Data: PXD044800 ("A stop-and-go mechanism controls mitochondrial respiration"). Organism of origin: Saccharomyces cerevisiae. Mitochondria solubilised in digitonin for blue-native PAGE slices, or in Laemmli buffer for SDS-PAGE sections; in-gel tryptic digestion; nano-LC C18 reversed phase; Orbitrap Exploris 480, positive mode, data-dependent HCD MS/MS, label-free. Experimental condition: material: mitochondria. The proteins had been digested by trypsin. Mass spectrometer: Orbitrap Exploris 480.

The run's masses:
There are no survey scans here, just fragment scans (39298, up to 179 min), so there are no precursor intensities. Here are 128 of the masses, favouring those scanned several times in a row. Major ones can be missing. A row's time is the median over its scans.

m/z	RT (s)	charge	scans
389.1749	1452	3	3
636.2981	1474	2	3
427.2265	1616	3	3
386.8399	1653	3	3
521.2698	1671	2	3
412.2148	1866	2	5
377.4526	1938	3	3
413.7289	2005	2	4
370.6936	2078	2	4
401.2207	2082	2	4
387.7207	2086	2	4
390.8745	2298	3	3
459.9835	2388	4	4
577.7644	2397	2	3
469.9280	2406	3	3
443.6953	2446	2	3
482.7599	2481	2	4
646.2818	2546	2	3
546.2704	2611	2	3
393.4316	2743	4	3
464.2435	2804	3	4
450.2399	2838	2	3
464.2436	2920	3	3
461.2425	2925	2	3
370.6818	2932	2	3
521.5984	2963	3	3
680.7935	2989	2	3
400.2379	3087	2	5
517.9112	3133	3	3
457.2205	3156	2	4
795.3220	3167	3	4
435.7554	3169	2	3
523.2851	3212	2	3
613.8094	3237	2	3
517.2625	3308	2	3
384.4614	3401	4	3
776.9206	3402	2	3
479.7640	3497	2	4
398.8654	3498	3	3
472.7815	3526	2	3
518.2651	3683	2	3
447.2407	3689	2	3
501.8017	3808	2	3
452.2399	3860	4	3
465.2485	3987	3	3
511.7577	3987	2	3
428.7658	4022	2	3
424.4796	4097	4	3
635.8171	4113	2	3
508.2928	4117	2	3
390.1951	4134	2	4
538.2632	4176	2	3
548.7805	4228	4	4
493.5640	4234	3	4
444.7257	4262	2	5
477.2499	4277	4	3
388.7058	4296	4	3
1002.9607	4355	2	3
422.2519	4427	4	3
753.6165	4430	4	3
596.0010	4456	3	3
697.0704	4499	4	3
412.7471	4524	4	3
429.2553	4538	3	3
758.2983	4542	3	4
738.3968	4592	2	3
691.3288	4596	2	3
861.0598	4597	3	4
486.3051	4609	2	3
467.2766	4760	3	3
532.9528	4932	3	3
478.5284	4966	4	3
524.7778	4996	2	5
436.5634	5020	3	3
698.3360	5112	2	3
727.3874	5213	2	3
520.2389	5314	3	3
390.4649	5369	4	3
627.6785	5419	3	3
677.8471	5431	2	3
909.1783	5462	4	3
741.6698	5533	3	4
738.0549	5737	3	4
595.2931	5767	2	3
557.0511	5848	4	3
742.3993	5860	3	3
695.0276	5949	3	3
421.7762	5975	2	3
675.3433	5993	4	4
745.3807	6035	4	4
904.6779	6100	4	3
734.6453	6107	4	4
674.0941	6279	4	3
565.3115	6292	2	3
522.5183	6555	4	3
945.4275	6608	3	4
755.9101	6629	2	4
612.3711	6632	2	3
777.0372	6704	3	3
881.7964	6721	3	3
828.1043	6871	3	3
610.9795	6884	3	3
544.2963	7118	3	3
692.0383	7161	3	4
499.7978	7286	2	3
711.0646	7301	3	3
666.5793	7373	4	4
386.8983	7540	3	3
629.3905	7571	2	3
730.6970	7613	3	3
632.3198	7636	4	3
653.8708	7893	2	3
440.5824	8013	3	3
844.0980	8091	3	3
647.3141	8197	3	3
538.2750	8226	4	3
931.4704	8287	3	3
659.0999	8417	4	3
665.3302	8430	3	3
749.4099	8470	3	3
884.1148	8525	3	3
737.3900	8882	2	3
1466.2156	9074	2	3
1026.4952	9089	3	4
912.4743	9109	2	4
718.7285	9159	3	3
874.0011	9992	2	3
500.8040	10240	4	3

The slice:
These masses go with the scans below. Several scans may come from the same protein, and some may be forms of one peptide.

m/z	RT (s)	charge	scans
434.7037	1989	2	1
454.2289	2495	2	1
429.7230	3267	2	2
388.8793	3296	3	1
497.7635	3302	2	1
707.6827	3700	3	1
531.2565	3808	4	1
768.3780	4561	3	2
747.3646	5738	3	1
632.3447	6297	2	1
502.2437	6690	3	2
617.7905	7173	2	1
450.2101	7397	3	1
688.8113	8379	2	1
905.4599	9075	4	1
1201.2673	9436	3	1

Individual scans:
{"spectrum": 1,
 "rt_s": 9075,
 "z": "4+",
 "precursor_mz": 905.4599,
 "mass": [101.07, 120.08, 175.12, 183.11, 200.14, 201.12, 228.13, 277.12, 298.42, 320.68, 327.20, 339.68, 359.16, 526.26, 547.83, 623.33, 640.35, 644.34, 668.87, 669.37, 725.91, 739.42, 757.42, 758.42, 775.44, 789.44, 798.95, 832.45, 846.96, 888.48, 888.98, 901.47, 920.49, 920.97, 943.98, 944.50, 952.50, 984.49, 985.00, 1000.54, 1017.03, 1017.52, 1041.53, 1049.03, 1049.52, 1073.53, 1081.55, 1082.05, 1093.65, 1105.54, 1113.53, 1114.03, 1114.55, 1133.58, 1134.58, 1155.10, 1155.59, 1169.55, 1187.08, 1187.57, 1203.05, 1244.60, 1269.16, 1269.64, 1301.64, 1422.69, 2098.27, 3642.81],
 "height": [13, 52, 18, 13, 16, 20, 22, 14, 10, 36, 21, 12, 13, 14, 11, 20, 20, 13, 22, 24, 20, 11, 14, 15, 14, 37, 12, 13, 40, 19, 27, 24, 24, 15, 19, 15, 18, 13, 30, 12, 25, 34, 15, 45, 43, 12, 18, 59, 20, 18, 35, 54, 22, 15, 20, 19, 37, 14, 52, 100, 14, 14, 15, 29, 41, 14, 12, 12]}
Peak annotations: 175.12 y1 | 640.35 y5 | 320.68 y5^2+ | 1093.65 y9 | 668.87 y11^2+ | 789.44 y13^2+ | 846.96 y14^2+ | 920.49 y15^2+ | 984.49 y16^2+ | 1049.03 y17^2+ | 1113.53 y18^2+ | 1187.08 y19^2+ | 1422.69 y24^2+ | 228.13 b2 | 327.20 b3 | 775.44 b7 | 832.45 b8 | 1133.58 b11 | 526.26 y4-17 | 623.33 y5-17 | 952.50 y16-64^2+ | 1017.03 y17-64^2+ | 1081.55 y18-64^2+ | 644.34 b6-18 | 757.42 b7-18 | 758.42 b7-17 | 901.47 b9-18 | 1000.54 b10-18 | 101.07 a1 | 200.14 a2 | 359.16 GSVD internal | 120.08 imm F | 669.37 y11^2+ M+1 | 985.00 y16^2+ M+1 | 1114.03 y18^2+ M+1 | 1134.58 b11 M+1
Likeliest peptide: QVVSFTIGSVDIFEEQM(ox)DQIQDLLNIPPRDR 0.99
Protein: Mitochondrial inner membrane m-AAA protease component YTA10 (AFG3, P39925)

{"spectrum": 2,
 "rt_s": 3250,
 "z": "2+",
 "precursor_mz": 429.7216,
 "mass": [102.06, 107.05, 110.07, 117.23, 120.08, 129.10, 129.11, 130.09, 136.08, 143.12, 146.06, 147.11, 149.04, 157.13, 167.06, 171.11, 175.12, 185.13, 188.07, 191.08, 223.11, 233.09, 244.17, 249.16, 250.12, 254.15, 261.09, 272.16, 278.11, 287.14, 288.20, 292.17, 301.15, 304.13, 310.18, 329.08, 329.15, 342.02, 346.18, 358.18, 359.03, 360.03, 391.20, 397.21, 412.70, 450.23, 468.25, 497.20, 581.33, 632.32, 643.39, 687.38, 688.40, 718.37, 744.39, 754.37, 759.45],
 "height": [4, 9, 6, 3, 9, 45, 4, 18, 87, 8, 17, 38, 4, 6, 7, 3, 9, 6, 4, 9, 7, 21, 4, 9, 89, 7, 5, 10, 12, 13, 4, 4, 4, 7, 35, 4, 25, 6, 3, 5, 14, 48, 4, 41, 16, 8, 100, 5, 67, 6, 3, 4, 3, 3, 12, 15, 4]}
Peak annotations: 147.11 y1 | 310.18 y2 | 397.21 y3 | 468.25 y4 | 581.33 y5 | 744.39 y6 | 278.11 b2 | 391.20 b3 | 129.10 y1-18 | 130.09 y1-17 | 292.17 y2-18 | 450.23 y4-18 | 261.09 b2-17 | 250.12 a2 | 157.13 IA-28 internal | 185.13 IA internal | 254.15 IAS-18 internal | 272.16 IAS internal | 136.08 imm Y
Likeliest peptide: NYIASYK 0.99
Protein: Probable proline--tRNA ligase, mitochondrial (AIM10, P39965)

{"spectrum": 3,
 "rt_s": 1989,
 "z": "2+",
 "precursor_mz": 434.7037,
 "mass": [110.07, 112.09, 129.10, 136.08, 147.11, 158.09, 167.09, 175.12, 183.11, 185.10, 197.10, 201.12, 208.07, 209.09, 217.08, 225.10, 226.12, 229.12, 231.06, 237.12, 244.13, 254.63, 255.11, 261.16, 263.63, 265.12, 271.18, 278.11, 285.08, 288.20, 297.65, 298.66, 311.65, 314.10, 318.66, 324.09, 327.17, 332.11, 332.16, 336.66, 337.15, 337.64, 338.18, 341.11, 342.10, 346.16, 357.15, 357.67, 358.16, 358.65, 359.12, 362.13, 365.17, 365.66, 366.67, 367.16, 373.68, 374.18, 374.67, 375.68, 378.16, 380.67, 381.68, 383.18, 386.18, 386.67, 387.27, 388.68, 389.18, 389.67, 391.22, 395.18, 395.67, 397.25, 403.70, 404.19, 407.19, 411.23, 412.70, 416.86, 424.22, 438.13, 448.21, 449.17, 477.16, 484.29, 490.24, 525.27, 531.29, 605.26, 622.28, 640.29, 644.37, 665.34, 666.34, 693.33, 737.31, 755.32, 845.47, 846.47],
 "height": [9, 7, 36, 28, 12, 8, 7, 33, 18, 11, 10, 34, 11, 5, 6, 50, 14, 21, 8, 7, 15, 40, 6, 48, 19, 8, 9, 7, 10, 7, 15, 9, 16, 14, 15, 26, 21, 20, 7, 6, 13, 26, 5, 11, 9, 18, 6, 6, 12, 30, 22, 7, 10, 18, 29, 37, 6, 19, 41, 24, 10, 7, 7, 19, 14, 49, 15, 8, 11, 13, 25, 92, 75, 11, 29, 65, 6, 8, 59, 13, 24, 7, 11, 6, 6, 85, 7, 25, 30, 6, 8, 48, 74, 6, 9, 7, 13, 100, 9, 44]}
Peak annotations: 147.11 y1 | 261.16 y2 | 424.22 y3 | 525.27 y4 | 640.29 y5 | 755.32 y6 | 229.12 b2 | 129.10 y1-18 | 244.13 y2-17 | 407.19 y3-17 | 254.63 y4-17^2+ | 622.28 y5-18 | 737.31 y6-18 | 201.12 a2 | 314.10 DDT-18 internal | 332.11 DDT internal | 136.08 imm Y
Likeliest peptide: LDDTYNK 0.90
Protein: Probable proline--tRNA ligase, mitochondrial (AIM10, P39965)

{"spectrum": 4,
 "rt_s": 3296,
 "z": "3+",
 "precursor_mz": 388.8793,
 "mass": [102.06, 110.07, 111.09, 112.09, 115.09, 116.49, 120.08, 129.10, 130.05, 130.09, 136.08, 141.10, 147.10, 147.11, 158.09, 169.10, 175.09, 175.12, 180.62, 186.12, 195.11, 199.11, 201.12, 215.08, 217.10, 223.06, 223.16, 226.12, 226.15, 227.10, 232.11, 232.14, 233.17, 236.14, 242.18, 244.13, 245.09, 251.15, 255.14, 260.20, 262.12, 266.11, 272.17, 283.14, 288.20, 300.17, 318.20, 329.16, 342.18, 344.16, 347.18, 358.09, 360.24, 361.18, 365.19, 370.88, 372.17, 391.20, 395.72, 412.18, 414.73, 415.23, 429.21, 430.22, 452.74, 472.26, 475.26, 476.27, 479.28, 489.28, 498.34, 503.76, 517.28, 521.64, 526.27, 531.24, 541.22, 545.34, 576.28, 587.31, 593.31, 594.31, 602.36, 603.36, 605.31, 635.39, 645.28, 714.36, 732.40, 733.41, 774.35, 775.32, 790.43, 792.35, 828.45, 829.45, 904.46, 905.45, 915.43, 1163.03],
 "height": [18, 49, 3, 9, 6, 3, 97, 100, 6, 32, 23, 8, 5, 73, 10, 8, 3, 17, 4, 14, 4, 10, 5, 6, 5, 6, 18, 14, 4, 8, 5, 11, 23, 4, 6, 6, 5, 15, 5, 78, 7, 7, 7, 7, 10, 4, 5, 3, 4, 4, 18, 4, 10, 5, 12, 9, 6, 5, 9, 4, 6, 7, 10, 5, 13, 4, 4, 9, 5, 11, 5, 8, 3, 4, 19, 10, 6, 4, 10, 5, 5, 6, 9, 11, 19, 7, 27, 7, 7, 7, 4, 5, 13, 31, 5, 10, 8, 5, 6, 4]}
Peak annotations: 147.11 y1 | 260.20 y2 | 476.27 y4 | 605.31 y5 | 790.43 y6 | 395.72 y6^2+ | 452.74 y7^2+ | 526.27 y8^2+ | 129.10 y1-18 | 130.09 y1-17 | 242.18 y2-18 | 587.31 y5-18 | 233.17 a2 | 429.21 NK(cam)E internal | 531.24 K(cam)ETD internal | 102.06 imm E | 120.08 imm F
Likeliest peptide: LFNK(cam)ETDIK 0.75
Protein: Mitochondrial inner membrane m-AAA protease component YTA10 (AFG3, P39925), if the peptide is right

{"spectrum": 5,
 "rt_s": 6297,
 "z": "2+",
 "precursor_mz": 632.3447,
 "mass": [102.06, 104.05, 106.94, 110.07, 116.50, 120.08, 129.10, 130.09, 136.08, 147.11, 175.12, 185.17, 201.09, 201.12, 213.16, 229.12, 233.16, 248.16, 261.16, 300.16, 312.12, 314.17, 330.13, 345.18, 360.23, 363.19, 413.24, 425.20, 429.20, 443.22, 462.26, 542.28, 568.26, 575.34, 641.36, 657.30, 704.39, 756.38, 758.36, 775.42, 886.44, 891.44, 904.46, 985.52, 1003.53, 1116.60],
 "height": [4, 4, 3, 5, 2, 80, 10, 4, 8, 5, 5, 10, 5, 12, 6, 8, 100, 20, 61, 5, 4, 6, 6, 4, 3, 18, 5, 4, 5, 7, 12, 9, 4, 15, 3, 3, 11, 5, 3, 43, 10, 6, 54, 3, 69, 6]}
Peak annotations: 147.11 y1 | 248.16 y2 | 363.19 y3 | 462.26 y4 | 575.34 y5 | 704.39 y6 | 775.42 y7 | 904.46 y8 | 1003.53 y9 | 261.16 b2 | 360.23 b3 | 129.10 y1-18 | 130.09 y1-17 | 345.18 y3-18 | 985.52 y9-18 | 233.16 a2 | 185.17 LV-28 internal | 201.09 EA internal | 201.12 VE-28 internal | 213.16 LV internal | 229.12 VE internal | 300.16 VEA internal | 312.12 EAE-18 internal | 314.17 AEL internal | 330.13 EAE internal | 413.24 LVEA internal | 429.20 VEAE internal | 443.22 EAEL internal | 102.06 imm E | 120.08 imm F
Likeliest peptide: FLVEAELVN(deam)TK 0.99
Protein: Mitochondrial inner membrane m-AAA protease component YTA10 (AFG3, P39925)

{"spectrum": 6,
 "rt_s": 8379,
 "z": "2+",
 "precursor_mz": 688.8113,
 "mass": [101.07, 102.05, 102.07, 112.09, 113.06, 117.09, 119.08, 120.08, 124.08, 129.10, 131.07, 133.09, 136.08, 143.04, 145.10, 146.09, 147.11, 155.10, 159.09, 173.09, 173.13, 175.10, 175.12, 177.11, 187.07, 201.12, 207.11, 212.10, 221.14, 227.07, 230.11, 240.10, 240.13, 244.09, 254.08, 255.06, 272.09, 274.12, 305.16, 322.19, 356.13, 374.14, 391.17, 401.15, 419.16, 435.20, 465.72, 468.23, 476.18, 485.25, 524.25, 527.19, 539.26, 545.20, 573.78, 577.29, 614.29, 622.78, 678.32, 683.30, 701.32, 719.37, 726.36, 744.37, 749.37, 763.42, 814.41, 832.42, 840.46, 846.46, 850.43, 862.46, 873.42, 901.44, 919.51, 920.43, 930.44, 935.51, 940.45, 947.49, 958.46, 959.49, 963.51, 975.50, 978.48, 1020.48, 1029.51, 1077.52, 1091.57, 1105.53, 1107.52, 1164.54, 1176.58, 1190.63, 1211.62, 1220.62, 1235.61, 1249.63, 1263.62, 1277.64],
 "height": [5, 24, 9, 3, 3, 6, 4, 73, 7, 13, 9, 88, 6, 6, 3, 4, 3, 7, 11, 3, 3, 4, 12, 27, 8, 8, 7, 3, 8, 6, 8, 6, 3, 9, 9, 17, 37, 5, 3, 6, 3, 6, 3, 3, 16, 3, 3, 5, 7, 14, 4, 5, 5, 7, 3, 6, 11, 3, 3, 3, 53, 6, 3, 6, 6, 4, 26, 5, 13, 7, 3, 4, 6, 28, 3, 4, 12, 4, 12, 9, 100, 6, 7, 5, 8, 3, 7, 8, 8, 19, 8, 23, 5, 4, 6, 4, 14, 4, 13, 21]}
Peak annotations: 175.12 y1 | 322.19 y2 | 485.25 y3 | 614.29 y4 | 701.32 y5 | 814.41 y6 | 901.44 y7 | 958.46 y8 | 1105.53 y9 | 143.04 b1 | 272.09 b2 | 419.16 b3 | 476.18 b4 | 305.16 y2-17 | 940.45 y8-18 | 254.08 b2-18 | 255.06 b2-17 | 401.15 b3-18 | 545.20 b5-18 | 244.09 a2 | 391.17 a3 | 173.13 SL-28 internal | 201.12 SL internal | 102.05 imm E | 112.09 imm R-17 | 120.08 imm F | 136.08 imm Y
Likeliest peptide: (fo)-NEFGSLSEYFR 0.85
Protein: Mitochondrial inner membrane m-AAA protease component YTA10 (AFG3, P39925)

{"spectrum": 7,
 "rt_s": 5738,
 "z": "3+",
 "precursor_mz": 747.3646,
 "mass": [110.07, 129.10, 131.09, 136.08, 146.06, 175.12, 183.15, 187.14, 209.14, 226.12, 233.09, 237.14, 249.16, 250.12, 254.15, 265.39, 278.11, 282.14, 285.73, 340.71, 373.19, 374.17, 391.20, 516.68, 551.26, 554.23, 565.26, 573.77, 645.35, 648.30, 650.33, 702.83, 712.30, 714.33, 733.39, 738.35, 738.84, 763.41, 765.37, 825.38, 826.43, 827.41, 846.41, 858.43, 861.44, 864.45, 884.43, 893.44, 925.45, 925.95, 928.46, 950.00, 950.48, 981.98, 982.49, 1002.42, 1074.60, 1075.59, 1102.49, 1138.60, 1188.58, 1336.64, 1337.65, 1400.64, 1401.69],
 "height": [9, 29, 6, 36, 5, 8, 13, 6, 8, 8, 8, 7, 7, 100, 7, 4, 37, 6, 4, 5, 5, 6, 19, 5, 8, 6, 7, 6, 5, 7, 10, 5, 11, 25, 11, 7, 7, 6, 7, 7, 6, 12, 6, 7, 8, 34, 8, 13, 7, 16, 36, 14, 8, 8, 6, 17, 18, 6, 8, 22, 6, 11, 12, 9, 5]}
Peak annotations: 175.12 y1 | 551.26 y4 | 714.33 y5 | 827.41 y6 | 928.46 y7 | 1138.60 y9 | 1400.64 y11 | 846.41 y13^2+ | 925.45 y15^2+ | 981.98 y16^2+ | 278.11 b2 | 391.20 b3 | 1102.49 b9 | 650.33 y5-64 | 763.41 y6-64 | 1074.60 y9-64 | 893.44 y15-64^2+ | 373.19 b3-18 | 374.17 b3-17 | 648.30 b11-17^2+ | 250.12 a2 | 554.23 YKDM(ox) internal | 136.08 imm Y
Likeliest peptide: NYIASYKDM(ox)PITIYQM(ox)TR 0.99
Protein: Probable proline--tRNA ligase, mitochondrial (AIM10, P39965)

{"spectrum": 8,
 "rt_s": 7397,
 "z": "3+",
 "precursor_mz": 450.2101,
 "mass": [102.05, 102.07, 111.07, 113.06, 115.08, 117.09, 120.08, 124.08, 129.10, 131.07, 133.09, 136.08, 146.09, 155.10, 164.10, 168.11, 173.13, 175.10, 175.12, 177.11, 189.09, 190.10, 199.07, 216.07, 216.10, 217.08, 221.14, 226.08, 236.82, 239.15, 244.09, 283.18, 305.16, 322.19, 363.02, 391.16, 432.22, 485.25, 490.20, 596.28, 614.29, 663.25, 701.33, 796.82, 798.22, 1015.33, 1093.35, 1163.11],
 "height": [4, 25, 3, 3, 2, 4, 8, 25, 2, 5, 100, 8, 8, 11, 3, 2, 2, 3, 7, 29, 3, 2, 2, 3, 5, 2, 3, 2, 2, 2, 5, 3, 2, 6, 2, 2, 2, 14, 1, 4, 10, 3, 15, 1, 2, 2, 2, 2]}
Against scan 6, this peptide measures about 28.00 Da lighter. Recurring here: scan 6's y1, y2, y3, y4 and y5. Shifted by that mass: that scan's b2 to 244.09, b3 to 391.16.
Peak annotations: 175.12 y1 | 322.19 y2 | 485.25 y3 | 614.29 y4 | 701.33 y5 | 244.09 b2 | 391.16 b3 | 305.16 y2-17 | 596.28 y4-18 | 226.08 b2-18 | 216.10 a2 | 102.05 imm E | 120.08 imm F | 136.08 imm Y
Likeliest peptide: NEFGSLSEYFR 0.99
Protein: Mitochondrial inner membrane m-AAA protease component YTA10 (AFG3, P39925)

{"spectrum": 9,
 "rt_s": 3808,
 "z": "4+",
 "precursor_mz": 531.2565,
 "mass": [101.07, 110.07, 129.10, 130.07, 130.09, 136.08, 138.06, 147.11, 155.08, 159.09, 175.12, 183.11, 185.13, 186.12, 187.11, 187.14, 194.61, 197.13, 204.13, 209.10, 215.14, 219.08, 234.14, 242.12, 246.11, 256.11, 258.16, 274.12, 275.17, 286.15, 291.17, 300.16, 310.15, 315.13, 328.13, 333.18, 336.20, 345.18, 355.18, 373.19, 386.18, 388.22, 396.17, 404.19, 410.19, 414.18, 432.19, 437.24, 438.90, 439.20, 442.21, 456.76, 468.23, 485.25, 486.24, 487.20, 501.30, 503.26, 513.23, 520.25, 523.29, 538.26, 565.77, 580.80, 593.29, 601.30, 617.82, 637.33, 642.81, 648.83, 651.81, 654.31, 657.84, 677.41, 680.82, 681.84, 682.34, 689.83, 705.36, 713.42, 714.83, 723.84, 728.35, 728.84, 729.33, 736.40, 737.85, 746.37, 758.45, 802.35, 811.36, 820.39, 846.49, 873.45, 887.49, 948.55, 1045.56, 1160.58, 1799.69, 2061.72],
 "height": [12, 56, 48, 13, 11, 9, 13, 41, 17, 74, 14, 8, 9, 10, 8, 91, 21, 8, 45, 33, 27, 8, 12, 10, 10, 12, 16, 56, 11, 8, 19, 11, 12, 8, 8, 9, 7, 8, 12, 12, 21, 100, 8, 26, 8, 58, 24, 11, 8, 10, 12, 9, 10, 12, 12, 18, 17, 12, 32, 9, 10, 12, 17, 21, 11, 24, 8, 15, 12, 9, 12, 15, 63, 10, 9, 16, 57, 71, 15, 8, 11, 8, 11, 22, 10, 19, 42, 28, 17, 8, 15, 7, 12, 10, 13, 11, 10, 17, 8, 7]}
Peak annotations: 147.11 y1 | 234.14 y2 | 291.17 y3 | 388.22 y4 | 194.61 y4^2+ | 501.30 y5 | 705.36 y7 | 820.39 y8 | 209.10 b2 | 310.15 b3 | 439.20 b4 | 538.26 b5 | 637.33 b6 | 736.40 b7 | 873.45 b8 | 437.24 b8^2+ | 565.77 b10^2+ | 601.30 b11^2+ | 651.81 b12^2+ | 737.85 b14^2+ | 811.36 b15^2+ | 129.10 y1-18 | 130.09 y1-17 | 520.25 b5-18 | 642.81 b12-18^2+ | 728.84 b14-18^2+ | 729.33 b14-17^2+ | 802.35 b15-18^2+ | 336.20 VVH internal | 110.07 imm H
Likeliest peptide: HATEVVVHPC(cam)ATN(deam)GM(ox)LPGSK 0.99
Protein: Alpha-ketoglutarate dehydrogenase subunit 4, mitochondrial (YMR31, P19955)

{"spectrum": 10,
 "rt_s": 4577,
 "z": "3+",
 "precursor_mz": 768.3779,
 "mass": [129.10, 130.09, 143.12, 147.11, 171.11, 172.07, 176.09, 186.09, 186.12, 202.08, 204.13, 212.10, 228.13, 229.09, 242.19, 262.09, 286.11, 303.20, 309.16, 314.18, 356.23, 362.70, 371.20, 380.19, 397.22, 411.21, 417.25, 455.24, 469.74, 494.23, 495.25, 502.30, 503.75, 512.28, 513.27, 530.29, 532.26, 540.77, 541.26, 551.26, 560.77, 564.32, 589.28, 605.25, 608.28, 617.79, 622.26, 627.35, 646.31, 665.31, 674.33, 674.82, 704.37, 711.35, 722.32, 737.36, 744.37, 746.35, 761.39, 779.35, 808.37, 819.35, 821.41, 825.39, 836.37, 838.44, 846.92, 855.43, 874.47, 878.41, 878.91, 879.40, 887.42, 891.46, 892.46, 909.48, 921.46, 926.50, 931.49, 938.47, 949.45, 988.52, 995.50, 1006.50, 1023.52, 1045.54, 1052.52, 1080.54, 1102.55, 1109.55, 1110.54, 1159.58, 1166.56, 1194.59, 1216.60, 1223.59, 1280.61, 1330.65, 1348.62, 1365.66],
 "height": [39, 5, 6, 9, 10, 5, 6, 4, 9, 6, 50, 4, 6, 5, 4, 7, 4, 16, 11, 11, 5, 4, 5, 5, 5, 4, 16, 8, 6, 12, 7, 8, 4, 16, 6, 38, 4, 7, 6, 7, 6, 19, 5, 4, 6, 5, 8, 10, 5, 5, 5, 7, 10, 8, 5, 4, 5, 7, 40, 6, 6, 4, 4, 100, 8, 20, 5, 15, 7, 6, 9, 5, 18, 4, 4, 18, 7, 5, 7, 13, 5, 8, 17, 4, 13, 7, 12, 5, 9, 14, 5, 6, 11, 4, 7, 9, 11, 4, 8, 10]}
Peak annotations: 147.11 y1 | 204.13 y2 | 303.20 y3 | 417.25 y4 | 564.32 y5 | 711.35 y6 | 825.39 y8 | 938.47 y9 | 469.74 y9^2+ | 995.50 y10 | 1052.52 y11 | 1109.55 y12 | 1166.56 y13 | 1223.59 y14 | 1280.61 y15 | 887.42 y20^2+ | 242.19 b2 | 356.23 b3 | 530.29 b5 | 627.35 b6 | 314.18 b6^2+ | 362.70 b7^2+ | 838.44 b8 | 909.48 b9 | 455.24 b9^2+ | 1023.52 b10 | 1080.54 b11 | 540.77 b11^2+ | 1194.59 b13 | 1365.66 b16 | 129.10 y1-18 | 130.09 y1-17 | 186.12 y2-18 | 704.37 y7-64 | 761.39 y8-64 | 808.37 y8-17 | 921.46 y9-17 | 988.52 y11-64 | 1045.54 y12-64 | 1330.65 y16-64 | 855.43 y20-64^2+ | 878.91 y20-17^2+ | 512.28 b5-18 | 513.27 b5-17 | 821.41 b8-17 | 411.21 b8-17^2+ | 891.46 b9-18 | 892.46 b9-17 | 1006.50 b10-17 | 503.75 b10-17^2+ | 532.26 b11-17^2+ | 560.77 b12-17^2+ | 589.28 b13-17^2+ | 617.79 b14-17^2+ | 646.31 b15-17^2+ | 1348.62 b16-17 | 674.33 b16-18^2+ | 674.82 b16-17^2+ | 143.12 GL-28 internal | 171.11 GL internal | 172.07 NG internal | 186.09 NA internal | 202.08 NS internal | 212.10 PN internal | 228.13 IN internal | 229.09 NGG internal | 262.09 GGM(ox) internal | 286.11 NGGG internal | 309.16 PPN internal | 380.19 PPNA internal | 494.23 PPNAN internal
Likeliest peptide: KINSSPPNANGGGGGGLGGM(ox)FNVGK 0.99
Protein: Mitochondrial inner membrane m-AAA protease component YTA10 (AFG3, P39925)

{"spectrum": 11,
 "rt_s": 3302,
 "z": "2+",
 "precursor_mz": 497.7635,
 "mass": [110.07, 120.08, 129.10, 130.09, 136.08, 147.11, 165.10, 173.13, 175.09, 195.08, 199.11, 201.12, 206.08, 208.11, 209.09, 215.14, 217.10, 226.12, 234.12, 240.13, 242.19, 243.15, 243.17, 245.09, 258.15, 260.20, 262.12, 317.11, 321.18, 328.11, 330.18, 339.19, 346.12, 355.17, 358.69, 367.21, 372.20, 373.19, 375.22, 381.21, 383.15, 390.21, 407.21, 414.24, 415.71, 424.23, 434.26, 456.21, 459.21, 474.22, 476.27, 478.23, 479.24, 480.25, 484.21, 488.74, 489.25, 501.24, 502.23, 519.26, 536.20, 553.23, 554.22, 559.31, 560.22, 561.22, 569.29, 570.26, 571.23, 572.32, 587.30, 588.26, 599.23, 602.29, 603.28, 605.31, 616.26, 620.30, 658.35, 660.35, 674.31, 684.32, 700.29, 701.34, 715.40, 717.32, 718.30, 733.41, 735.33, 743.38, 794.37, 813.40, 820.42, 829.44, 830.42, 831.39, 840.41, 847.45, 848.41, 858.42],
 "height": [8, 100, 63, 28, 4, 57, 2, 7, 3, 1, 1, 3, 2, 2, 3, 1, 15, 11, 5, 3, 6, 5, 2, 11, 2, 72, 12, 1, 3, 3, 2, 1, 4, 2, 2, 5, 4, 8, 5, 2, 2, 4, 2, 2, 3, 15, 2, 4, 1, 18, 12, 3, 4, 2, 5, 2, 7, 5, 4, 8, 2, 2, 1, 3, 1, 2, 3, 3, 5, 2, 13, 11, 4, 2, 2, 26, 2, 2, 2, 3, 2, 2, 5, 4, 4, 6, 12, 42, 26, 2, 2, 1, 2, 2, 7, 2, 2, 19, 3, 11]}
Peak annotations: 147.11 y1 | 260.20 y2 | 375.22 y3 | 476.27 y4 | 605.31 y5 | 733.41 y6 | 367.21 y6^2+ | 847.45 y7 | 424.23 y7^2+ | 262.12 b2 | 390.21 b3 | 519.26 b4 | 620.30 b5 | 735.33 b6 | 848.41 b7 | 129.10 y1-18 | 130.09 y1-17 | 242.19 y2-18 | 243.17 y2-17 | 587.30 y5-18 | 715.40 y6-18 | 358.69 y6-17^2+ | 829.44 y7-18 | 830.42 y7-17 | 245.09 b2-17 | 373.19 b3-17 | 501.24 b4-18 | 502.23 b4-17 | 602.29 b5-18 | 603.28 b5-17 | 717.32 b6-18 | 718.30 b6-17 | 831.39 b7-17 | 234.12 a2 | 820.42 a7 | 489.25 precursor-17^2+ | 240.13 KE-18 internal | 243.15 NK internal | 258.15 KE internal | 474.22 KETD internal | 120.08 imm F
Likeliest peptide: FNKETDIK 0.99
Protein: Mitochondrial inner membrane m-AAA protease component YTA10 (AFG3, P39925)

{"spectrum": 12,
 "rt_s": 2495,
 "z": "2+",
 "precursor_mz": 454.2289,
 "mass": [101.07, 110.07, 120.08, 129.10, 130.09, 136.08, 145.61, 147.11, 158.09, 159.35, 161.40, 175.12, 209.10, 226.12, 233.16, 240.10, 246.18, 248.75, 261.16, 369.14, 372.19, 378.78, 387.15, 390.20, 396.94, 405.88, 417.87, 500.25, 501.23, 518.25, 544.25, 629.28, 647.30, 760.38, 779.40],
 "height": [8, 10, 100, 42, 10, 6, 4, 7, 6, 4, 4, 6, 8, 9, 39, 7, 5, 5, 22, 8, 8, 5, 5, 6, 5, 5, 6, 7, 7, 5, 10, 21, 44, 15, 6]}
Peak annotations: 147.11 y1 | 261.16 y2 | 390.20 y3 | 760.38 y6 | 518.25 b4 | 647.30 b5 | 129.10 y1-18 | 130.09 y1-17 | 372.19 y3-18 | 500.25 b4-18 | 501.23 b4-17 | 629.28 b5-18 | 120.08 imm F
Likeliest peptide: FVDK(fo)ENK 0.45 or (fo)-FVDKENK 0.30
These differ only in where the modification sits.
Protein: Probable proline--tRNA ligase, mitochondrial (AIM10, P39965), if the peptide is right

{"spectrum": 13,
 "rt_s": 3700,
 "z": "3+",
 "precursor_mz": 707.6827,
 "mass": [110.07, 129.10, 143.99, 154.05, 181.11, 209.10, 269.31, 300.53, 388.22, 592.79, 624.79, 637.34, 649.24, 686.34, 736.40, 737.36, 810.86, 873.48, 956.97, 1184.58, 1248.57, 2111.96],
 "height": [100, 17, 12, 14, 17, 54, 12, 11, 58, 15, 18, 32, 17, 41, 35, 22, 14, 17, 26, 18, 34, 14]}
Compared with scan 9, the neutral mass is about 0.97 Da lighter. Recurring here: that scan's b2, b6, b7 and y4. Moved by the same mass, divided by the ion's charge: that scan's b14^2+ to 737.36, b15^2+ to 810.86.
Peak annotations: 388.22 y4 | 1248.57 y12 | 624.79 y12^2+ | 956.97 y18^2+ | 209.10 b2 | 637.34 b6 | 736.40 b7 | 737.36 b14^2+ | 810.86 b15^2+ | 129.10 y1-18 | 1184.58 y12-64 | 592.79 y12-64^2+ | 181.11 a2 | 110.07 imm H
Likeliest peptide: HATEVVVHPC(cam)ATNGM(ox)LPGSK 0.90
Protein: Alpha-ketoglutarate dehydrogenase subunit 4, mitochondrial (YMR31, P19955)

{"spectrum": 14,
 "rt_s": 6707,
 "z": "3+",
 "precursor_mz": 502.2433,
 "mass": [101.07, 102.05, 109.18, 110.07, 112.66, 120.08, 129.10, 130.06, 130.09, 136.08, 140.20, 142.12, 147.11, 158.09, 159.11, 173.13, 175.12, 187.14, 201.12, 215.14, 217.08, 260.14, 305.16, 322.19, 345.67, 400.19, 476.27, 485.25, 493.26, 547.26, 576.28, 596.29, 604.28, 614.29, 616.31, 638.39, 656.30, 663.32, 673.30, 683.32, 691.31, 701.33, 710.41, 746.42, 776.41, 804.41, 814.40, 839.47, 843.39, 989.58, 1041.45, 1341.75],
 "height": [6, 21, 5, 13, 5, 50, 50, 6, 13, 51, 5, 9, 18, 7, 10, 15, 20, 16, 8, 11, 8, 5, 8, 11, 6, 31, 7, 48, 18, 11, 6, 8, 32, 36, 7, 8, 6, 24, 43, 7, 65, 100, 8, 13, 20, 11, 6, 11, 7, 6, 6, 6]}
Relative to scan 8, this peptide measures about 156.10 Da heavier. The peaks in common include that scan's y1, y2, y3, y4 and y5. Shifted by that mass: that scan's b2 to 400.19 (b3 here), b3 to 547.26 (b4 here).
Peak annotations: 175.12 y1 | 322.19 y2 | 485.25 y3 | 614.29 y4 | 701.33 y5 | 814.40 y6 | 400.19 b3 | 547.26 b4 | 604.28 b5 | 691.31 b6 | 804.41 b7 | 158.09 y1-17 | 305.16 y2-17 | 596.29 y4-18 | 683.32 y5-18 | 673.30 b6-18 | 663.32 a6 | 776.41 a7 | 173.13 SL-28 internal | 201.12 SL internal | 217.08 SE internal | 102.05 imm E | 120.08 imm F | 136.08 imm Y
Likeliest peptide: RNEFGSLSEYFR 0.99
Protein: Mitochondrial inner membrane m-AAA protease component YTA10 (AFG3, P39925)

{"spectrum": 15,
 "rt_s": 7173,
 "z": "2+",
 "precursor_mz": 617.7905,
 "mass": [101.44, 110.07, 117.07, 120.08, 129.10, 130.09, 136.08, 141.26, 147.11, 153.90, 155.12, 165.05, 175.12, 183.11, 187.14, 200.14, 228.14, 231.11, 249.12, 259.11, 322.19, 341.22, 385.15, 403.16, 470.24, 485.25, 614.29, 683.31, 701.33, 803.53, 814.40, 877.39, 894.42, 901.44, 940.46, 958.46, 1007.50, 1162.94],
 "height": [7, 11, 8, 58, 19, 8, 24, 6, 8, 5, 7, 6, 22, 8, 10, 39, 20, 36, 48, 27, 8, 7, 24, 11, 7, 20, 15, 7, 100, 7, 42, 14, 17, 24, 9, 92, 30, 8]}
Relative to scan 8, the neutral mass is about 114.04 Da lighter. Recurring here: that scan's y1, y2, y3, y4 and y5.
Peak annotations: 175.12 y1 | 322.19 y2 | 485.25 y3 | 614.29 y4 | 701.33 y5 | 901.44 y7 | 958.46 y8 | 683.31 y5-18 | 940.46 y8-18 | 259.11 b2-18 | 403.16 b4-18 | 249.12 a2 | 120.08 imm F | 136.08 imm Y
Likeliest peptide: EFGSLSEYFR 0.99
Protein: Mitochondrial inner membrane m-AAA protease component YTA10 (AFG3, P39925)

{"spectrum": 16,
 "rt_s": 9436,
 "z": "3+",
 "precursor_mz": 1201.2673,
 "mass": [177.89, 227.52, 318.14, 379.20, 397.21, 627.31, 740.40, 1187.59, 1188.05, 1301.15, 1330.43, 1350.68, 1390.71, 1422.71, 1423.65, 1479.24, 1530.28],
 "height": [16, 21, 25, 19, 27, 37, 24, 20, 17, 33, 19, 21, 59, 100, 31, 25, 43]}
Peak annotations: 1301.15 y21^2+ | 1350.68 y22^2+ | 1422.71 y24^2+ | 1479.24 y25^2+ | 397.21 b4 | 1390.71 y24-64^2+ | 379.20 b4-18 | 627.31 b6-18 | 740.40 b7-18
Likeliest peptide: (pyro)-QVVSFTIGSVDIFEEQM(ox)DQIQDLLNIPPRDR 0.60
Protein: Mitochondrial inner membrane m-AAA protease component YTA10 (AFG3, P39925), if the peptide is right

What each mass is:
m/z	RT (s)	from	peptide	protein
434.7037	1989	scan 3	LDDTYNK	AIM10
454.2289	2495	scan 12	FVDK(fo)ENK (only a guess)	AIM10, if the peptide is right
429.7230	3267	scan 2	NYIASYK	AIM10
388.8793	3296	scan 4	LFNK(cam)ETDIK (uncertain)	AFG3, if the peptide is right
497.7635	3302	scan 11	FNKETDIK	AFG3
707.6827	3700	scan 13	HATEVVVHPC(cam)ATNGM(ox)LPGSK	YMR31
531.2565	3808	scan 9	HATEVVVHPC(cam)ATN(deam)GM(ox)LPGSK	YMR31
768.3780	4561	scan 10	KINSSPPNANGGGGGGLGGM(ox)FNVGK	AFG3
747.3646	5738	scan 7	NYIASYKDM(ox)PITIYQM(ox)TR	AIM10
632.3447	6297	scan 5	FLVEAELVN(deam)TK	AFG3
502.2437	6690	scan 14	RNEFGSLSEYFR	AFG3
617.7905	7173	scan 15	EFGSLSEYFR	AFG3
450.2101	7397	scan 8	NEFGSLSEYFR	AFG3
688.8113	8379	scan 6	(fo)-NEFGSLSEYFR	AFG3
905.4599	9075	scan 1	QVVSFTIGSVDIFEEQM(ox)DQIQDLLNIPPRDR	AFG3
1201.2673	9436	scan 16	(pyro)-QVVSFTIGSVDIFEEQM(ox)DQIQDLLNIPPRDR (uncertain)	AFG3, if the peptide is right

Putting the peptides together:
- Scans 1, 5, 6, 8, 10, 11, 14 and 15: 7 peptides of Mitochondrial inner membrane m-AAA protease component YTA10 (AFG3, P39925). These scans cover residues 101-112, 172-213, 247-271 and 277-284 of its 761 residues. Scans 4 and 16 may belong here too.
- Scans 2, 3 and 7: 3 peptides of Probable proline--tRNA ligase, mitochondrial (AIM10, P39965). These scans cover residues 126-143 and 183-189 of its 576 residues. Scan 12 may belong here too.